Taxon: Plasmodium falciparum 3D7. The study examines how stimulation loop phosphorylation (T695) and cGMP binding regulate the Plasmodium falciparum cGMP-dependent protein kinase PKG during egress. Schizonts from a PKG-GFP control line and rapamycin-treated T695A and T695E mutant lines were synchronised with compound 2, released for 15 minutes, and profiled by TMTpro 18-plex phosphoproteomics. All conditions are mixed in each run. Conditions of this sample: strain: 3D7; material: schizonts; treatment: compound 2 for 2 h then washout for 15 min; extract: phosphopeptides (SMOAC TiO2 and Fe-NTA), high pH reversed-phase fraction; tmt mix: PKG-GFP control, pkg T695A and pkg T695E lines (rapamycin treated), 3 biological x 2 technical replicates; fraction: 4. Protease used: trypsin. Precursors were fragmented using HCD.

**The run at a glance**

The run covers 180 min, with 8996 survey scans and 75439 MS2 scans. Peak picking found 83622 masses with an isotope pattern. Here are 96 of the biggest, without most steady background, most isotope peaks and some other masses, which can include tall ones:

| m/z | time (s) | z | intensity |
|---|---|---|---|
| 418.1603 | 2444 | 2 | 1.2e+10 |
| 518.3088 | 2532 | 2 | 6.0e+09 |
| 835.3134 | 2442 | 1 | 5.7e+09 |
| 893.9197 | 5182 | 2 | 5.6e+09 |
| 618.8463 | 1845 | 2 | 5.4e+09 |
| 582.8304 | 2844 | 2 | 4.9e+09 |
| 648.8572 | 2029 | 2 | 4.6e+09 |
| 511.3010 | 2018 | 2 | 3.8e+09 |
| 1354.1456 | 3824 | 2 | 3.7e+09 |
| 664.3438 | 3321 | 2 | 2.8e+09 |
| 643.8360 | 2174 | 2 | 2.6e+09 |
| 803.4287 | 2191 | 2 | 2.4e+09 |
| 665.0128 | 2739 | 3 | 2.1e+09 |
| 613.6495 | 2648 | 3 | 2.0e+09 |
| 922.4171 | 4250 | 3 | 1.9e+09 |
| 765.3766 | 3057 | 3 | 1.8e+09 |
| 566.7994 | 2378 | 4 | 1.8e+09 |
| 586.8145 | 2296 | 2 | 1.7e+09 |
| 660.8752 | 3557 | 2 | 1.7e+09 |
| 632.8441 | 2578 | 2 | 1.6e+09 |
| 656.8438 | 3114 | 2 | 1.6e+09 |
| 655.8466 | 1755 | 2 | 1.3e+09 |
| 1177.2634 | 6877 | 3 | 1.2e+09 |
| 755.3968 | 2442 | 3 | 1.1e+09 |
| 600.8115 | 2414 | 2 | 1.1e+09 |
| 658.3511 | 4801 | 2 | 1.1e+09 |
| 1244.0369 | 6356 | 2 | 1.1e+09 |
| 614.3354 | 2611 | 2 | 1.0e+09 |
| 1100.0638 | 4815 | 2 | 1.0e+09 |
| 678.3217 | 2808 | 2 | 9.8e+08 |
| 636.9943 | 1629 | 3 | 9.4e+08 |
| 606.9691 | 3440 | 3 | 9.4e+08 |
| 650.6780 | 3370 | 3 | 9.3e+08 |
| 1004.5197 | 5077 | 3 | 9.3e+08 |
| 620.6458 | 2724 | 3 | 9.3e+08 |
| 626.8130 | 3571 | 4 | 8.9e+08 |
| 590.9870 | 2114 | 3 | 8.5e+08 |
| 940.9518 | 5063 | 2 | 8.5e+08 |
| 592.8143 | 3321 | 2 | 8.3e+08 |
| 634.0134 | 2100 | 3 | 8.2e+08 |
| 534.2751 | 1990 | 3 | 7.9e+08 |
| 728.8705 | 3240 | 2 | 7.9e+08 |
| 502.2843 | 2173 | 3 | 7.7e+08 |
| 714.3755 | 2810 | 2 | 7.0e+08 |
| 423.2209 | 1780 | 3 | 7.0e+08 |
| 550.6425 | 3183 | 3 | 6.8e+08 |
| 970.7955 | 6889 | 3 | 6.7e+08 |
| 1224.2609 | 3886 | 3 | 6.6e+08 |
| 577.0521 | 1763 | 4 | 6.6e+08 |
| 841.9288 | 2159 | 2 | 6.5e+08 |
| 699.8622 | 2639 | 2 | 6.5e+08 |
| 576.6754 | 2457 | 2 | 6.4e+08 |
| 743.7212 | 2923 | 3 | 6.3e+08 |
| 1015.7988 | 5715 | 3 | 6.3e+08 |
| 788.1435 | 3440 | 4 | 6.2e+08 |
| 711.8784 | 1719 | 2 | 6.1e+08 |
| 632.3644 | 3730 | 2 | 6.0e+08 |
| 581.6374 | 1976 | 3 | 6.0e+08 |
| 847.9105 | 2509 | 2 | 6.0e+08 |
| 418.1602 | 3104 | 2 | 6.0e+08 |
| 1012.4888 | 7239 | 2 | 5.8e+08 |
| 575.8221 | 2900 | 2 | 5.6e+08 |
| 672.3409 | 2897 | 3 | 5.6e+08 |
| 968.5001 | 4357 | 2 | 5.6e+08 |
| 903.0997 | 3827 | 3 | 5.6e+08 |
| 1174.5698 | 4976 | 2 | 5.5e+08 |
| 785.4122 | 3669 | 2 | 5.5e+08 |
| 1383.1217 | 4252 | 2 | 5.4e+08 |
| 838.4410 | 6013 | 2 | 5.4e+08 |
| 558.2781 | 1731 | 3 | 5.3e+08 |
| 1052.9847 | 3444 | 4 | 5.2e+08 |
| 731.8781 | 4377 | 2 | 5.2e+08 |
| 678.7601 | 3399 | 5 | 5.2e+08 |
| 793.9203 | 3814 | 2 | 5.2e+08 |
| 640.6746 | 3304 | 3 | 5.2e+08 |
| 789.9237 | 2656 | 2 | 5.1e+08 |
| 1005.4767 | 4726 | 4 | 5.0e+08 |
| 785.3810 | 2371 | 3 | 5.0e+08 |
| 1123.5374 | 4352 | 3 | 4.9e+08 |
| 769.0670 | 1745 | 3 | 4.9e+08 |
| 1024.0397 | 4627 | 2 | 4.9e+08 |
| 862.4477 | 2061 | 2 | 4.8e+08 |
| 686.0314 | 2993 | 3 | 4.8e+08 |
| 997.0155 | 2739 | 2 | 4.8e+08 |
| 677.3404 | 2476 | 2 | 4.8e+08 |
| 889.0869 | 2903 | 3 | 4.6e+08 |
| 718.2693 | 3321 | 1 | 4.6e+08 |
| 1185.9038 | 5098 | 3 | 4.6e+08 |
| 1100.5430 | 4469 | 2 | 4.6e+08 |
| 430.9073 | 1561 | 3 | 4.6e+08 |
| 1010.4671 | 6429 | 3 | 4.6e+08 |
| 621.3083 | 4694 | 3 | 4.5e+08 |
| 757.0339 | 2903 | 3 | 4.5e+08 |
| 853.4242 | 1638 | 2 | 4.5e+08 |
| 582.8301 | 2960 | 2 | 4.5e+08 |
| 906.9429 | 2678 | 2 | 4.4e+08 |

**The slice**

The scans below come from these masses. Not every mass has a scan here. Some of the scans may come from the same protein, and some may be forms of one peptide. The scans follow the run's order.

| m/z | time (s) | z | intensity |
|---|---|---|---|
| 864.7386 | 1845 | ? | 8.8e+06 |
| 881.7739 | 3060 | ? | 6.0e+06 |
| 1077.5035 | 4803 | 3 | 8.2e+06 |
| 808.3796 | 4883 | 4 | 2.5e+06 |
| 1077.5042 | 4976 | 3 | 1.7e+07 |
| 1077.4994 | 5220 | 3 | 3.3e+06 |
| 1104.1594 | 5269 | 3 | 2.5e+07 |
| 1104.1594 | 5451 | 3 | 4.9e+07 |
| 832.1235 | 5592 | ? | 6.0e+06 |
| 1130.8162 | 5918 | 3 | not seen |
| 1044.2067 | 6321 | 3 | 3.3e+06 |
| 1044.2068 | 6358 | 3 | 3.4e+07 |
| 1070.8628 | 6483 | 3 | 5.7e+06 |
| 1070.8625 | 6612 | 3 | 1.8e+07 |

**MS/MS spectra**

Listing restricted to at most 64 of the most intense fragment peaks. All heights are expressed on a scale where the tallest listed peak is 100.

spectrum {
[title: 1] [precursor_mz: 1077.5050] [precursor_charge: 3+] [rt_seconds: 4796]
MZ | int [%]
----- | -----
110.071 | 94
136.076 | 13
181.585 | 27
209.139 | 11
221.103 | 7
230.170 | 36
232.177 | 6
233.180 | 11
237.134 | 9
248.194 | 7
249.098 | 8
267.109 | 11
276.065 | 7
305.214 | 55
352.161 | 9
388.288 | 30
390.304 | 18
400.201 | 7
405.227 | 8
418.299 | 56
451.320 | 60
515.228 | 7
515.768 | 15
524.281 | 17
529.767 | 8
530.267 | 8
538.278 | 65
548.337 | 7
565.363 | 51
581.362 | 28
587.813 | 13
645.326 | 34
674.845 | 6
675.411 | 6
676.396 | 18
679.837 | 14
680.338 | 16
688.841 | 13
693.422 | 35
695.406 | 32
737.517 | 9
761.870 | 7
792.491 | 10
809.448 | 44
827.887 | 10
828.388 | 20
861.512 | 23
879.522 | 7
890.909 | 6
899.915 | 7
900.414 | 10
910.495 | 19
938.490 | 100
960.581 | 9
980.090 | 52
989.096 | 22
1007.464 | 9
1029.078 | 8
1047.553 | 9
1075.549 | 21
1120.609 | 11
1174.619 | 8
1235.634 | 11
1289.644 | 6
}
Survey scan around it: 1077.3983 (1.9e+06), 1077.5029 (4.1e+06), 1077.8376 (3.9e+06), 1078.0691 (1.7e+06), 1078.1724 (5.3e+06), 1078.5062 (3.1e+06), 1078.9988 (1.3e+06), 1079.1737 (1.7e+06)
Matched peaks: y1 at 451.320, y2 at 565.363, y3 at 693.422, y4 at 792.491, b1 at 418.299, b2 at 581.362, b3 at 695.406, b4 at 809.448, b5 at 938.490, b6 at 1075.549, b6++ at 538.278, b7 at 1174.619, b7++ at 587.813, b8 at 1289.644, b8++ at 645.326, b9++ at 688.841, b11++ at 827.887, b13++ at 899.915, y2-NH3 at 548.337, y3-H2O at 675.411, y3-NH3 at 676.396, y5-H3PO4 at 861.512, y6-H3PO4 at 960.581, y7-H3PO4 at 1120.609, y8-H3PO4 at 1235.634, b6-NH3++ at 529.767, b9-H2O++ at 679.837, b13-H2O++ at 890.909, a1 at 390.304, a5 at 910.495, a6 at 1047.553, internal-HV-CO at 209.139, internal-HV at 237.134, internal-EH-H2O at 249.098, internal-EH at 267.109, internal-DC[+57.0215] at 276.065, internal-HVD at 352.161, H immonium at 110.071, Y immonium at 136.076, cleaved tag at 305.214, b6-NH3++ M+1 at 530.267, b9-H2O++ M+1 at 680.338, b13++ M+1 at 900.414
Sequence: [+304.2071]-LYNNEHVDSYDSGVDC[+57.0215]VS[+79.9663]VQNK[+304.2071], high, 99%

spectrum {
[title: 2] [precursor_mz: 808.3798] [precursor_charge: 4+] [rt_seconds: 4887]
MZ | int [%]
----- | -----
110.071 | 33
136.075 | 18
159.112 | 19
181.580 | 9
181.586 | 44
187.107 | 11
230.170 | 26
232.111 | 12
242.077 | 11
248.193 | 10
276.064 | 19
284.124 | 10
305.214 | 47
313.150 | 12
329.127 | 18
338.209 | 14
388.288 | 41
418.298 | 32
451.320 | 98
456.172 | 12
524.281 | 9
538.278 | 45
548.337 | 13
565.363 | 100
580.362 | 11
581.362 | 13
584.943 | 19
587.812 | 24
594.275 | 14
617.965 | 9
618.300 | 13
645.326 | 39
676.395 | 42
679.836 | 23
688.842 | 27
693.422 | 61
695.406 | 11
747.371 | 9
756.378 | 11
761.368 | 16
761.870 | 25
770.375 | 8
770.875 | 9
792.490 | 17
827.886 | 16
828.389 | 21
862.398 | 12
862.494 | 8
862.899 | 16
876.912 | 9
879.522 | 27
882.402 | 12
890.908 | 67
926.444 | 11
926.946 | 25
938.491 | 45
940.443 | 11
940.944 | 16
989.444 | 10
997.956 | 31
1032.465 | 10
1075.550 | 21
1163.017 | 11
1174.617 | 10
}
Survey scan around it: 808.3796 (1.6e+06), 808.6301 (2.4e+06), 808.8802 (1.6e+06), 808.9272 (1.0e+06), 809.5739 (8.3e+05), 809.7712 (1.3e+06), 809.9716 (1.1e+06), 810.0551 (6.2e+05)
Same neutral mass as scan 1, at another charge, but 2 min later. A modification may sit on another residue here, which would move the fragments between the two sites. The peaks in common include that scan's b7++, b8++, b9++, b11++, y1, y2, y3 and y4.
Matched peaks: y1 at 451.320, y2 at 565.363, y3 at 693.422, y4 at 792.490, y5 at 879.522, b1 at 418.298, b2 at 581.362, b3 at 695.406, b5 at 938.491, b6 at 1075.550, b6++ at 538.278, b7 at 1174.617, b7++ at 587.812, b8++ at 645.326, b9++ at 688.842, b10++ at 770.375, b11++ at 827.886, y2-NH3 at 548.337, y3-NH3 at 676.395, y5-NH3 at 862.494, b9-H2O++ at 679.836, b10-H2O++ at 761.368, b12-H3PO4++ at 862.398, b13-H3PO4++ at 890.908, b14-H3PO4++ at 940.443, b15-H3PO4++ at 997.956, internal-VS-CO at 159.112, internal-VS at 187.107, internal-DC[+57.0215] at 276.064, H immonium at 110.071, Y immonium at 136.075, cleaved tag at 305.214, b10-H2O++ M+1 at 761.870, b10++ M+1 at 770.875, b11++ M+1 at 828.389, b12-H3PO4++ M+1 at 862.899, b14-H3PO4++ M+1 at 940.944
Sequence: [+304.2071]-LYNNEHVDSYDS[+79.9663]GVDC[+57.0215]VSVQNK[+304.2071], fairly high, 85%; else [+304.2071]-LYNNEHVDS[+79.9663]YDSGVDC[+57.0215]VSVQNK[+304.2071], very low, 15%
Localization is not certain.

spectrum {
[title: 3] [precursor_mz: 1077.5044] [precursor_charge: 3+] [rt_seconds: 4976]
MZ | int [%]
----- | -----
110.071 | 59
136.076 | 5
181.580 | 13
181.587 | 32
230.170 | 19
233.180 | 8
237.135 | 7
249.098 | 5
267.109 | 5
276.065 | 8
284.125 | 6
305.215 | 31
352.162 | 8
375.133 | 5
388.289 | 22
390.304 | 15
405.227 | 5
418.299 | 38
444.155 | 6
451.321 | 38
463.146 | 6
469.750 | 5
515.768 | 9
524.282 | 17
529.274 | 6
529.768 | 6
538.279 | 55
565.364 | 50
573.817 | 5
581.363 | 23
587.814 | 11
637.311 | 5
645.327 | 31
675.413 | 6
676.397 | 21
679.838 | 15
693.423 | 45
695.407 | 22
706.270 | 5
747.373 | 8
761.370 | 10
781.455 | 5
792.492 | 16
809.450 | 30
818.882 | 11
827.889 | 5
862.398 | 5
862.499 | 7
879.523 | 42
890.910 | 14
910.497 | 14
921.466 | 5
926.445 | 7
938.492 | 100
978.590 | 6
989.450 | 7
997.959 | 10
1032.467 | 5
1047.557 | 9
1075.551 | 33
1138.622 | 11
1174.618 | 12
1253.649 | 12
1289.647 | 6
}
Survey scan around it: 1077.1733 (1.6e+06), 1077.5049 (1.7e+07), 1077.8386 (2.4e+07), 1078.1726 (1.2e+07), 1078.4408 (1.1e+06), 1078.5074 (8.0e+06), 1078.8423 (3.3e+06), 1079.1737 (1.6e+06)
The same neutral mass as scan 2, at another charge. A modification may sit on another residue here, which would move the fragments between the two sites. The peaks in common include scan 2's b7, b7++, b8++, y1, y2, y3, y4 and y5.
Matched peaks: y1 at 451.321, y2 at 565.364, y3 at 693.423, y4 at 792.492, y5 at 879.523, y6 at 978.590, y7 at 1138.622, y8 at 1253.649, b1 at 418.299, b2 at 581.363, b3 at 695.407, b4 at 809.450, b5 at 938.492, b6 at 1075.551, b6++ at 538.279, b7 at 1174.618, b7++ at 587.814, b8 at 1289.647, b8++ at 645.327, y3-H2O at 675.413, y3-NH3 at 676.397, y5-NH3 at 862.499, b5-NH3 at 921.466, b6-H2O++ at 529.274, b6-NH3++ at 529.768, b9-H3PO4++ at 679.838, b10-H3PO4++ at 761.370, b11-H3PO4++ at 818.882, b12-H3PO4++ at 862.398, b13-H3PO4++ at 890.910, b15-H3PO4++ at 997.959, a1 at 390.304, a4 at 781.455, a5 at 910.497, a6 at 1047.557, internal-HV at 237.135, internal-EH-H2O at 249.098, internal-EH at 267.109, internal-DC[+57.0215] at 276.065, internal-HVD at 352.162, internal-VDC[+57.0215] at 375.133, H immonium at 110.071, Y immonium at 136.076, cleaved tag at 305.215
Sequence: [+304.2071]-LYNNEHVDS[+79.9663]YDSGVDC[+57.0215]VSVQNK[+304.2071], high, 98%

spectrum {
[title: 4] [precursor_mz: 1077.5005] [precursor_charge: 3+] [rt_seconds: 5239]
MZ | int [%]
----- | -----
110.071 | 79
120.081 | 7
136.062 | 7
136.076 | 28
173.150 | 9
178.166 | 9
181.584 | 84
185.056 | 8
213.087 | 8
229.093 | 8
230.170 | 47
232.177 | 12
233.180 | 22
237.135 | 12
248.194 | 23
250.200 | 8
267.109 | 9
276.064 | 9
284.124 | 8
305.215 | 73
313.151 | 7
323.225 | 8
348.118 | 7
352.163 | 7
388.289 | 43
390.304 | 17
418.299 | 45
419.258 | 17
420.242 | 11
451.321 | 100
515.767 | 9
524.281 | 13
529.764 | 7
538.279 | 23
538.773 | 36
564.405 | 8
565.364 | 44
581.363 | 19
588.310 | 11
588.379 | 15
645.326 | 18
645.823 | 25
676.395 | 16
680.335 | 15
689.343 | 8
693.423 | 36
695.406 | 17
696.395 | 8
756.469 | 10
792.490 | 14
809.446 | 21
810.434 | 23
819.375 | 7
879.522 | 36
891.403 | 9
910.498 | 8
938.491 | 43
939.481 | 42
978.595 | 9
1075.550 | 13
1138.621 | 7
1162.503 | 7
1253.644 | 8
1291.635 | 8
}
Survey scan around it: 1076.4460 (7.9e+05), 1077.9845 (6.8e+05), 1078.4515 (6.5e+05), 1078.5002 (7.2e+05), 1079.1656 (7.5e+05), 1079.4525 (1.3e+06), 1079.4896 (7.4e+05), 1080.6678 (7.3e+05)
Matched peaks: y1 at 451.321, y2 at 565.364, y3 at 693.423, y4 at 792.490, y5 at 879.522, y6 at 978.595, y7 at 1138.621, y8 at 1253.644, b1 at 418.299, b2 at 581.363, b3 at 695.406, b4 at 809.446, b5 at 938.491, b6 at 1075.550, b6++ at 538.279, b8++ at 645.326, y3-NH3 at 676.395, b6-NH3++ at 529.764, a1 at 390.304, a5 at 910.498, internal-NN at 229.093, internal-HV at 237.135, internal-EH at 267.109, internal-DC[+57.0215] at 276.064, internal-HVD at 352.163, H immonium at 110.071, Y immonium at 136.076, cleaved tag at 305.215, b8++ M+1 at 645.823
Sequence: [+304.2071]-LYNNEHVDS[+79.9663]YDSGVDC[+57.0215]VSVQNK[+304.2071], very low, 35%; else [+304.2071]-LYNNEHVDSYDS[+79.9663]GVDC[+57.0215]VSVQNK[+304.2071], very low, 35%; else [+304.2071]-LYNNEHVDSY[+79.9663]DSGVDC[+57.0215]VSVQNK[+304.2071], very low, 25%
Localization is not certain.

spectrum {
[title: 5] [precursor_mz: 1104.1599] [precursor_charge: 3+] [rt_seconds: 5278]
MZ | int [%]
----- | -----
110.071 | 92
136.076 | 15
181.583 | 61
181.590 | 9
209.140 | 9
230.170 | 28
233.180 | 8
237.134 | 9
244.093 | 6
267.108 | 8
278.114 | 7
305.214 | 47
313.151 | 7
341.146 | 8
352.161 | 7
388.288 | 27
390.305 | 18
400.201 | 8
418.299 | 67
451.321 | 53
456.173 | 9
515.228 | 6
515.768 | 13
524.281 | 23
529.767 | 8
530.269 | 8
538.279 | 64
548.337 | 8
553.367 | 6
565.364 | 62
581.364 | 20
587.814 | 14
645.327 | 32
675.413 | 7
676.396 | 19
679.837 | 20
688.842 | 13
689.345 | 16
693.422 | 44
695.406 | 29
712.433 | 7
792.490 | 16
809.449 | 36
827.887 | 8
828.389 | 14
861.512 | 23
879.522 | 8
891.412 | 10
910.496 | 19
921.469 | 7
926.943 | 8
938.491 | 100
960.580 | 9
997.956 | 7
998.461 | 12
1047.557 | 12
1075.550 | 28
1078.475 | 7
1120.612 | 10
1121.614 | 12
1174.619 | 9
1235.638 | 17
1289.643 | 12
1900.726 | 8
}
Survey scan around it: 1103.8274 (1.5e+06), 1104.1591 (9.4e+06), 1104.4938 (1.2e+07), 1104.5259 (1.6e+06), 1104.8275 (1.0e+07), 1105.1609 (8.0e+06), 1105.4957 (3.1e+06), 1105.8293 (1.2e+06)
Against scan 1, this peptide measures about 79.96 Da heavier. Recurring here: scan 1's b8, b8++, b9++, b11++, y1, y2, y3 and y4.
Matched peaks: y1 at 451.321, y2 at 565.364, y3 at 693.422, y4 at 792.490, b1 at 418.299, b2 at 581.364, b3 at 695.406, b4 at 809.449, b5 at 938.491, b6 at 1075.550, b6++ at 538.279, b7 at 1174.619, b7++ at 587.814, b8 at 1289.643, b8++ at 645.327, b9++ at 688.842, b11++ at 827.887, y2-NH3 at 548.337, y3-H2O at 675.413, y3-NH3 at 676.396, y5-H3PO4 at 861.512, y6-H3PO4 at 960.580, y7-H3PO4 at 1120.612, y8-H3PO4 at 1235.638, b5-NH3 at 921.469, b6-NH3++ at 529.767, b9-H2O++ at 679.837, b15-H3PO4++ at 997.956, a1 at 390.305, a2 at 553.367, a5 at 910.496, a6 at 1047.557, internal-HV-CO at 209.140, internal-HV at 237.134, internal-NE at 244.093, internal-EH at 267.108, internal-YN at 278.114, internal-HVD at 352.161, H immonium at 110.071, Y immonium at 136.076, cleaved tag at 305.214, b6-NH3++ M+1 at 530.269, b9++ M+1 at 689.345, b11++ M+1 at 828.389, b15-H3PO4++ M+1 at 998.461, y7-H3PO4 M+1 at 1121.614
Sequence: [+304.2071]-LYNNEHVDSYDS[+79.9663]GVDC[+57.0215]VS[+79.9663]VQNK[+304.2071], fairly high, 85%; else [+304.2071]-LYNNEHVDS[+79.9663]YDSGVDC[+57.0215]VS[+79.9663]VQNK[+304.2071], very low, 10%
Localization is not certain.

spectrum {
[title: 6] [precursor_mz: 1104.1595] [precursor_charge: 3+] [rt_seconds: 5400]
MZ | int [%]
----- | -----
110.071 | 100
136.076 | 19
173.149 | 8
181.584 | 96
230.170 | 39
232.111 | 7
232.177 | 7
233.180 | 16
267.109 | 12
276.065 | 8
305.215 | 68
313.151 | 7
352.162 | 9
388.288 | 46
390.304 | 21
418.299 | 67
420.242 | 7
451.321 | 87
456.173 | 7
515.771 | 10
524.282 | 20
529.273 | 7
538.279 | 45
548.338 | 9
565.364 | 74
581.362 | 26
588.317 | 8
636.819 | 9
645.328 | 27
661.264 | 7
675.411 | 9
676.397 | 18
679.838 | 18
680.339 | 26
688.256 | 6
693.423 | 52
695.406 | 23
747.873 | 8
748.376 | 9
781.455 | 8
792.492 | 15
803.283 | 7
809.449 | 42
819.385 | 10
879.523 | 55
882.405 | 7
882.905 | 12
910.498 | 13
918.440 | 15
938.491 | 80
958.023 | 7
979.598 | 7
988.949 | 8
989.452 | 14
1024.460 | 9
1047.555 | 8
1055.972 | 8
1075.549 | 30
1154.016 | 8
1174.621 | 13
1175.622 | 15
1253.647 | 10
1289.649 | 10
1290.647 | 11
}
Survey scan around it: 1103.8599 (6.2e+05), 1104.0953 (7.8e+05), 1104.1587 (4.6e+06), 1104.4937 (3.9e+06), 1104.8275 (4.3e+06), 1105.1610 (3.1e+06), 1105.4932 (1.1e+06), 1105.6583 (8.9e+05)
The same precursor as scan 5, but 2 min later. A modification may sit on another residue here, which would move the fragments between the two sites. Recurring here: that scan's b6++, b7, b8, b8++, y1, y2, y3 and y4.
Matched peaks: y1 at 451.321, y2 at 565.364, y3 at 693.423, y4 at 792.492, y5 at 879.523, y8 at 1253.647, b1 at 418.299, b2 at 581.362, b3 at 695.406, b4 at 809.449, b5 at 938.491, b6 at 1075.549, b6++ at 538.279, b7 at 1174.621, b8 at 1289.649, b8++ at 645.328, y2-NH3 at 548.338, y3-H2O at 675.411, y3-NH3 at 676.397, b6-H2O++ at 529.273, b8-NH3++ at 636.819, b9-H3PO4++ at 679.838, a1 at 390.304, a4 at 781.455, a5 at 910.498, a6 at 1047.555, internal-EH at 267.109, internal-DC[+57.0215] at 276.065, internal-HVD at 352.162, H immonium at 110.071, Y immonium at 136.076, cleaved tag at 305.215, b9-H3PO4++ M+1 at 680.339, b7 M+1 at 1175.622, b8 M+1 at 1290.647
Sequence: [+304.2071]-LYNNEHVDS[+79.9663]YDS[+79.9663]GVDC[+57.0215]VSVQNK[+304.2071], medium, 80%; else [+304.2071]-LYNNEHVDS[+79.9663]Y[+79.9663]DSGVDC[+57.0215]VSVQNK[+304.2071], very low, 15%
Localization is not certain.

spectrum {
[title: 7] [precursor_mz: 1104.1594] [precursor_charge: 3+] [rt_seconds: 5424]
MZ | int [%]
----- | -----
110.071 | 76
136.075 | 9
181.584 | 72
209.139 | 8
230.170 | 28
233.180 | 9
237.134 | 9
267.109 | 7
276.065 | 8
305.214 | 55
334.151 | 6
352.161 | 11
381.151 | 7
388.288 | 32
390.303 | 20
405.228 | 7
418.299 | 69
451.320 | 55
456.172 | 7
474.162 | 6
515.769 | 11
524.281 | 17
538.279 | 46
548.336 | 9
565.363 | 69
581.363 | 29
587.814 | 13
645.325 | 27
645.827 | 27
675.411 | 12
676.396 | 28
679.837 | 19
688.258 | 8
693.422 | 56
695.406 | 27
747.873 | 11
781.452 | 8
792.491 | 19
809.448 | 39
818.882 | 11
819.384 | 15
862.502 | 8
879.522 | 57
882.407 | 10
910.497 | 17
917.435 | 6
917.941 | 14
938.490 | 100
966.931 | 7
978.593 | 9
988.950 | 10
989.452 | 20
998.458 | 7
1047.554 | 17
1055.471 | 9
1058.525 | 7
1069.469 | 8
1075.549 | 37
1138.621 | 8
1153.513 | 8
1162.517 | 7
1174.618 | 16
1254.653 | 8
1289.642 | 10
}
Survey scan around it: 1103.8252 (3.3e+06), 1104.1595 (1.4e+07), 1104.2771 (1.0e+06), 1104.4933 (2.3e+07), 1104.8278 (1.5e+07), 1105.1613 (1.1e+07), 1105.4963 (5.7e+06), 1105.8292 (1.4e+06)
The same precursor as scan 5, but 2 min later. A modification may sit on another residue here, which would move the fragments between the two sites. The peaks in common include scan 5's b7, b7++, b8, b8++, y1, y2, y3 and y4.
Matched peaks: y1 at 451.320, y2 at 565.363, y3 at 693.422, y4 at 792.491, y5 at 879.522, y6 at 978.593, y7 at 1138.621, b1 at 418.299, b2 at 581.363, b3 at 695.406, b4 at 809.448, b5 at 938.490, b6 at 1075.549, b6++ at 538.279, b7 at 1174.618, b7++ at 587.814, b8 at 1289.642, b8++ at 645.325, y2-NH3 at 548.336, y3-H2O at 675.411, y3-NH3 at 676.396, y5-NH3 at 862.502, y16-H3PO4++ at 1069.469, b6-NH3 at 1058.525, b9-H3PO4++ at 679.837, b11-H3PO4++ at 818.882, a1 at 390.303, a4 at 781.452, a5 at 910.497, a6 at 1047.554, internal-HV-CO at 209.139, internal-HV at 237.134, internal-EH at 267.109, internal-DC[+57.0215] at 276.065, internal-HVD at 352.161, internal-NEH at 381.151, H immonium at 110.071, Y immonium at 136.075, cleaved tag at 305.214, b8++ M+1 at 645.827, b11-H3PO4++ M+1 at 819.384
Sequence: [+304.2071]-LYNNEHVDS[+79.9663]YDS[+79.9663]GVDC[+57.0215]VSVQNK[+304.2071], fairly high, 95%

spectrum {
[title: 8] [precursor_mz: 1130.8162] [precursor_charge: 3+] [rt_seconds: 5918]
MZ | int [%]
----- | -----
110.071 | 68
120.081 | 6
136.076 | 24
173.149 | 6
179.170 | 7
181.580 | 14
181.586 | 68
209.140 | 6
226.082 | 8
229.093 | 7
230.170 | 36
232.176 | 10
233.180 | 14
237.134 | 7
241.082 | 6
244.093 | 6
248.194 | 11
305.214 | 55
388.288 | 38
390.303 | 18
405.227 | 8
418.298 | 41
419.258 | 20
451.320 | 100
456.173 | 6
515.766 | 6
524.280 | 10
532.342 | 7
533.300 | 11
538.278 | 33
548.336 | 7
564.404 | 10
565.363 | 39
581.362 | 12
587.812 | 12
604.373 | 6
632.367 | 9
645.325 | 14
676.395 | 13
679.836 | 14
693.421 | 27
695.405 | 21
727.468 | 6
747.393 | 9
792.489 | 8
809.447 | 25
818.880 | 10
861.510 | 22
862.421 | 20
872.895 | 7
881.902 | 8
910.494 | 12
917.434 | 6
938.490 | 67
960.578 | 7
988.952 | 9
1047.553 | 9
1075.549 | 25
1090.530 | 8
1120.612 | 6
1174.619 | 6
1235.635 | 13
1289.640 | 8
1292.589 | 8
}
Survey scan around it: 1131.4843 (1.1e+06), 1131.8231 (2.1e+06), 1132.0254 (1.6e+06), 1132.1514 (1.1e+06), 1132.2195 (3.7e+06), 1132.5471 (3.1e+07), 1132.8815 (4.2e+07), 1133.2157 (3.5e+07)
Against scan 5, the neutral mass is about 79.97 Da heavier. Recurring here: that scan's b7, b7++, b8, b8++, y1, y2, y3 and y4.
Matched peaks: y1 at 451.320, y2 at 565.363, y3 at 693.421, y4 at 792.489, b1 at 418.298, b2 at 581.362, b3 at 695.405, b4 at 809.447, b5 at 938.490, b6 at 1075.549, b6++ at 538.278, b7 at 1174.619, b7++ at 587.812, b8 at 1289.640, b8++ at 645.325, y2-NH3 at 548.336, y3-NH3 at 676.395, y5-H3PO4 at 861.510, y6-H3PO4 at 960.578, y7-H3PO4 at 1120.612, y8-H3PO4 at 1235.635, b9-H3PO4++ at 679.836, b11-H3PO4++ at 818.880, a1 at 390.303, a5 at 910.494, a6 at 1047.553, internal-HV-CO at 209.140, internal-NE-H2O at 226.082, internal-NN at 229.093, internal-HV at 237.134, internal-NE at 244.093, H immonium at 110.071, Y immonium at 136.076, cleaved tag at 305.214
Sequence: [+304.2071]-LYNNEHVDS[+79.9663]YDS[+79.9663]GVDC[+57.0215]VS[+79.9663]VQNK[+304.2071], fairly high, 95%

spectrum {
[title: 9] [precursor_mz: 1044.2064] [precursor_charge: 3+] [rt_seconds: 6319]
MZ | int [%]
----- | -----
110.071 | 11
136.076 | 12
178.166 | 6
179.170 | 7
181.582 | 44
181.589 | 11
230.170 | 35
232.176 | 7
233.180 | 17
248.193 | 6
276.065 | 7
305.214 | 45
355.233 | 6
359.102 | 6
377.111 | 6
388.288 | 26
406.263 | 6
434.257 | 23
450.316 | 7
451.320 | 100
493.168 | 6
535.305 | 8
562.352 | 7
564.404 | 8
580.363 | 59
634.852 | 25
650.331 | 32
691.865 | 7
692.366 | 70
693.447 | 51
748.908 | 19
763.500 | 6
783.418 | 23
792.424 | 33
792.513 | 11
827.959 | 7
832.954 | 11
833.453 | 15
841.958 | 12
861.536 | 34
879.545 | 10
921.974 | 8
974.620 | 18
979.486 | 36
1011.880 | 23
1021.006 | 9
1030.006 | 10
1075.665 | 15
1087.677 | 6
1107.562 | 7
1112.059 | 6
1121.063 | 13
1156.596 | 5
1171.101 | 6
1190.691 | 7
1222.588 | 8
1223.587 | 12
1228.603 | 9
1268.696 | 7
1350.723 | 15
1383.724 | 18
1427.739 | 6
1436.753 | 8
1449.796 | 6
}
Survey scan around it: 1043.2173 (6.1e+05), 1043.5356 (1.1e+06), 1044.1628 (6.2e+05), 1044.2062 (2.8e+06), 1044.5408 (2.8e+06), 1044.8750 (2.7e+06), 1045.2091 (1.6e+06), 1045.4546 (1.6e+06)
Matched peaks: y1 at 451.320, y2 at 580.363, y3 at 693.447, y4 at 792.513, b1 at 434.257, b2 at 535.305, b3 at 650.331, b6 at 1268.696, b6++ at 634.852, b7 at 1383.724, b7++ at 692.366, b8++ at 748.908, b9++ at 792.424, b10++ at 841.958, b11++ at 921.974, b12++ at 979.486, b13++ at 1030.006, y2-H2O at 562.352, y5-H3PO4 at 861.536, y6-H3PO4 at 974.620, y7-H3PO4 at 1075.665, y8-H3PO4 at 1190.691, y9-H3PO4 at 1350.723, y10-H3PO4 at 1449.796, b9-H2O++ at 783.418, b10-H2O++ at 832.954, b10-NH3++ at 833.453, b13-H2O++ at 1021.006, b15-H3PO4++ at 1121.063, a1 at 406.263, internal-C[+57.0215]D at 276.065, internal-C[+57.0215]DT-H2O at 359.102, internal-C[+57.0215]DT at 377.111, cleaved tag at 305.214
Sequence: [+304.2071]-ETDK[+304.2071]ADDISVC[+57.0215]DTIS[+79.9663]VIEK[+304.2071], fairly high, 95%

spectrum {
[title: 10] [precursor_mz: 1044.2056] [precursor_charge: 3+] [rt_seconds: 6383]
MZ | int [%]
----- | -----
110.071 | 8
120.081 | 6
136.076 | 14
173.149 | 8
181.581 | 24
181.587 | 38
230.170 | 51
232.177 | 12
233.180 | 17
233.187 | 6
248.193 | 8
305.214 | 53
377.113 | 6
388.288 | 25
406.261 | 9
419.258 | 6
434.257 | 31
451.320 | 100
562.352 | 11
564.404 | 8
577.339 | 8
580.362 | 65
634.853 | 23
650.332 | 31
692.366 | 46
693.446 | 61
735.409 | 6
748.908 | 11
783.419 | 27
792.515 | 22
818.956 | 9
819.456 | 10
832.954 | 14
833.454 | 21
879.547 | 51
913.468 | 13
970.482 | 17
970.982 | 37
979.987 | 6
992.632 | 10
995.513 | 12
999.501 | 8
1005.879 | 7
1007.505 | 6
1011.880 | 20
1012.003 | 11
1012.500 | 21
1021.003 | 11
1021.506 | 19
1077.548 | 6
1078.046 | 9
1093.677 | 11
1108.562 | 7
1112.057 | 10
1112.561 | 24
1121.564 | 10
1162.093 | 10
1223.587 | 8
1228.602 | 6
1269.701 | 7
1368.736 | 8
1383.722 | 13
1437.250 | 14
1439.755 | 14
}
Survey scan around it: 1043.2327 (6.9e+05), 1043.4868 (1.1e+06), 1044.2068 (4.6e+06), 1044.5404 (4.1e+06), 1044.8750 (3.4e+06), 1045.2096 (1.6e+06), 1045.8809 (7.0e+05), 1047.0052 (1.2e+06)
The same precursor as scan 9. A modification may sit on another residue here, which would move the fragments between the two sites. Shared peaks include that scan's b6++, b7, b7++, b8++, y1, y2, y3 and y4.
Matched peaks: y1 at 451.320, y2 at 580.362, y3 at 693.446, y4 at 792.515, y5 at 879.547, y6 at 992.632, y7 at 1093.677, y9 at 1368.736, b1 at 434.257, b3 at 650.332, b5++ at 577.339, b6++ at 634.853, b7 at 1383.722, b7++ at 692.366, b8++ at 748.908, y2-H2O at 562.352, b9-H3PO4++ at 783.419, b10-H3PO4++ at 832.954, b12-H3PO4++ at 970.482, b13-H3PO4++ at 1021.003, b14-H3PO4++ at 1077.548, a1 at 406.261, internal-C[+57.0215]DT at 377.113, cleaved tag at 305.214, b10-H3PO4++ M+1 at 833.454, b12-H3PO4++ M+1 at 970.982, b13-H3PO4++ M+1 at 1021.506, b14-H3PO4++ M+1 at 1078.046
Sequence: [+304.2071]-ETDK[+304.2071]ADDIS[+79.9663]VC[+57.0215]DTISVIEK[+304.2071], high, 99%

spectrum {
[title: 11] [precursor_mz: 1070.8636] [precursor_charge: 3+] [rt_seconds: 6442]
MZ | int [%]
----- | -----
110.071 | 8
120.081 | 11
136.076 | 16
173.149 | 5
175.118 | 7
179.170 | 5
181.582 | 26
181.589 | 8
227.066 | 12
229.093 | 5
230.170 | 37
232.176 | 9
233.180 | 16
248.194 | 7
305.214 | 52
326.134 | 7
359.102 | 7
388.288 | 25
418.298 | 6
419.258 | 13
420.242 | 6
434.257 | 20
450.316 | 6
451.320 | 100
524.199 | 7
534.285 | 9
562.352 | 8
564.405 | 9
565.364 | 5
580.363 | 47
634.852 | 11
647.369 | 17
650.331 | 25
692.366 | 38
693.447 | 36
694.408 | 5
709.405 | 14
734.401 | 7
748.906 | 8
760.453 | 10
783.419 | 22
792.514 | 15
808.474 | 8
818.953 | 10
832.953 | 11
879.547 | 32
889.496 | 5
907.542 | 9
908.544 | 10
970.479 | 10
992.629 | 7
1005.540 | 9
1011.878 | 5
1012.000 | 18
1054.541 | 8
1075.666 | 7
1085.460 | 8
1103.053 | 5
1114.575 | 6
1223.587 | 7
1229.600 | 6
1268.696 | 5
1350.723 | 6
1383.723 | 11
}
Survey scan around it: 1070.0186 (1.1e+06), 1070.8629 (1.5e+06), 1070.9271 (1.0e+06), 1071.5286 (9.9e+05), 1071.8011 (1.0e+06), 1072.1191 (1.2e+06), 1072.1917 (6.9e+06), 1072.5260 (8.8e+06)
Compared with scan 9, the neutral mass is about 79.97 Da heavier. The peaks in common include scan 9's b6++, b7, b7++, b8++, y1, y2, y3 and y4.
Matched peaks: y1 at 451.320, y2 at 580.363, y3 at 693.447, y4 at 792.514, y5 at 879.547, y6 at 992.629, b1 at 434.257, b3 at 650.331, b6 at 1268.696, b6++ at 634.852, b7 at 1383.723, b7++ at 692.366, b8++ at 748.906, y2-H2O at 562.352, y7-H3PO4 at 1075.666, y9-H3PO4 at 1350.723, b9-H3PO4++ at 783.419, b10-H3PO4++ at 832.953, b12-H3PO4++ at 970.479, internal-DK[+304.2071]AD at 734.401, cleaved tag at 305.214
Sequence: [+304.2071]-ETDK[+304.2071]ADDIS[+79.9663]VC[+57.0215]DT[+79.9663]ISVIEK[+304.2071], high, 99%

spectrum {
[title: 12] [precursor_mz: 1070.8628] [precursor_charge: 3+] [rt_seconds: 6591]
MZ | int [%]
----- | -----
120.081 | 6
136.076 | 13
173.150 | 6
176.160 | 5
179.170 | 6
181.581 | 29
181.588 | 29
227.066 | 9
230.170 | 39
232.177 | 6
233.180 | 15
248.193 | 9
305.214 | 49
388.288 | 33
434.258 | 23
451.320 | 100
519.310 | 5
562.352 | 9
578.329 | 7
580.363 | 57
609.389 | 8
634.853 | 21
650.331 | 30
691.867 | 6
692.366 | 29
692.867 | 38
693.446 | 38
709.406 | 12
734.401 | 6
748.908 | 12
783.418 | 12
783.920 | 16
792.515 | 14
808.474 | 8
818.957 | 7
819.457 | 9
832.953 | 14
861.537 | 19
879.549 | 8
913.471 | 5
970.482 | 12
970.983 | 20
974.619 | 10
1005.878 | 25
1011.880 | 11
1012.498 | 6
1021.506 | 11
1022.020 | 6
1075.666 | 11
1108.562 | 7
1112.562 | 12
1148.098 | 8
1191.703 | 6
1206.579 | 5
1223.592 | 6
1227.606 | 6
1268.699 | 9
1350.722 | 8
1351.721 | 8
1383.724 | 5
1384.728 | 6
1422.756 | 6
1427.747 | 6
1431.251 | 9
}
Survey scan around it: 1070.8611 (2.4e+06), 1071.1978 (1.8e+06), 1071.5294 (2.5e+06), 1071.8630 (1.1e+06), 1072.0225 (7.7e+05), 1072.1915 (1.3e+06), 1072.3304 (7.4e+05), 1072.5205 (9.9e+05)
The same precursor as scan 11, but 2 min later. A modification may sit on another residue here, which would move the fragments between the two sites. Shared peaks include that scan's b6++, b7, b7++, b8++, y1, y2, y3 and y4.
Matched peaks: y1 at 451.320, y2 at 580.363, y3 at 693.446, y4 at 792.515, b1 at 434.258, b3 at 650.331, b6 at 1268.699, b6++ at 634.853, b7 at 1383.724, b7++ at 692.366, b8++ at 748.908, y2-H2O at 562.352, y5-H3PO4 at 861.537, y6-H3PO4 at 974.619, y7-H3PO4 at 1075.666, y9-H3PO4 at 1350.722, b9-H3PO4++ at 783.418, b10-H3PO4++ at 832.953, b12-H3PO4++ at 970.482, internal-DK[+304.2071]AD at 734.401, cleaved tag at 305.214, b7++ M+1 at 692.867, b9-H3PO4++ M+1 at 783.920, b12-H3PO4++ M+1 at 970.983, y9-H3PO4 M+1 at 1351.721, b7 M+1 at 1384.728
Sequence: [+304.2071]-ETDK[+304.2071]ADDIS[+79.9663]VC[+57.0215]DTIS[+79.9663]VIEK[+304.2071], fairly high, 85%; else [+304.2071]-ETDK[+304.2071]ADDIS[+79.9663]VC[+57.0215]DT[+79.9663]ISVIEK[+304.2071], very low, 10%
Localization is not certain.

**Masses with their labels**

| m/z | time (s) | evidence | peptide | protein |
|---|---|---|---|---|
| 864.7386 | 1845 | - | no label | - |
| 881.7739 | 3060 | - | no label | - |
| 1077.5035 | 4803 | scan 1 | [+304.2071]-LYNNEHVDSYDSGVDC[+57.0215]VS[+79.9663]VQNK[+304.2071] | Polyadenylate-binding protein-interacting protein 1, putative (Q8IIS9) |
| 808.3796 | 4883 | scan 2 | [+304.2071]-LYNNEHVDSYDS[+79.9663]GVDC[+57.0215]VSVQNK[+304.2071] (site uncertain) | Polyadenylate-binding protein-interacting protein 1, putative (Q8IIS9) |
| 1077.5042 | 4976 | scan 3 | [+304.2071]-LYNNEHVDS[+79.9663]YDSGVDC[+57.0215]VSVQNK[+304.2071] | Polyadenylate-binding protein-interacting protein 1, putative (Q8IIS9) |
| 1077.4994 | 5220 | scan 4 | [+304.2071]-LYNNEHVDS[+79.9663]YDSGVDC[+57.0215]VSVQNK[+304.2071] (site uncertain) | Polyadenylate-binding protein-interacting protein 1, putative (Q8IIS9) |
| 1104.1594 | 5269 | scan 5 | [+304.2071]-LYNNEHVDSYDS[+79.9663]GVDC[+57.0215]VS[+79.9663]VQNK[+304.2071] (site uncertain) | Polyadenylate-binding protein-interacting protein 1, putative (Q8IIS9) |
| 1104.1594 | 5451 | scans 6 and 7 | [+304.2071]-LYNNEHVDS[+79.9663]YDS[+79.9663]GVDC[+57.0215]VSVQNK[+304.2071] | Polyadenylate-binding protein-interacting protein 1, putative (Q8IIS9) |
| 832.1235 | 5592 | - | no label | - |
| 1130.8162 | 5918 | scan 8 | [+304.2071]-LYNNEHVDS[+79.9663]YDS[+79.9663]GVDC[+57.0215]VS[+79.9663]VQNK[+304.2071] | Polyadenylate-binding protein-interacting protein 1, putative (Q8IIS9) |
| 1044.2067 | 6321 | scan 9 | [+304.2071]-ETDK[+304.2071]ADDISVC[+57.0215]DTIS[+79.9663]VIEK[+304.2071] | Polyadenylate-binding protein-interacting protein 1, putative (Q8IIS9) |
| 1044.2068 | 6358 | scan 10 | [+304.2071]-ETDK[+304.2071]ADDIS[+79.9663]VC[+57.0215]DTISVIEK[+304.2071] | Polyadenylate-binding protein-interacting protein 1, putative (Q8IIS9) |
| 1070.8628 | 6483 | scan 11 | [+304.2071]-ETDK[+304.2071]ADDIS[+79.9663]VC[+57.0215]DT[+79.9663]ISVIEK[+304.2071] | Polyadenylate-binding protein-interacting protein 1, putative (Q8IIS9) |
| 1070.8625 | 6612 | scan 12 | [+304.2071]-ETDK[+304.2071]ADDIS[+79.9663]VC[+57.0215]DTIS[+79.9663]VIEK[+304.2071] (site uncertain) | Polyadenylate-binding protein-interacting protein 1, putative (Q8IIS9) |

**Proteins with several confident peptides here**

- Scans 1, 2, 3, 4, 5, 6, 7, 8, 9, 10, 11 and 12: 2 peptides of Polyadenylate-binding protein-interacting protein 1, putative (PF3D7_1107300, Q8IIS9). These scans cover residues 1995-2016 and 2019-2037 of its 3334 residues.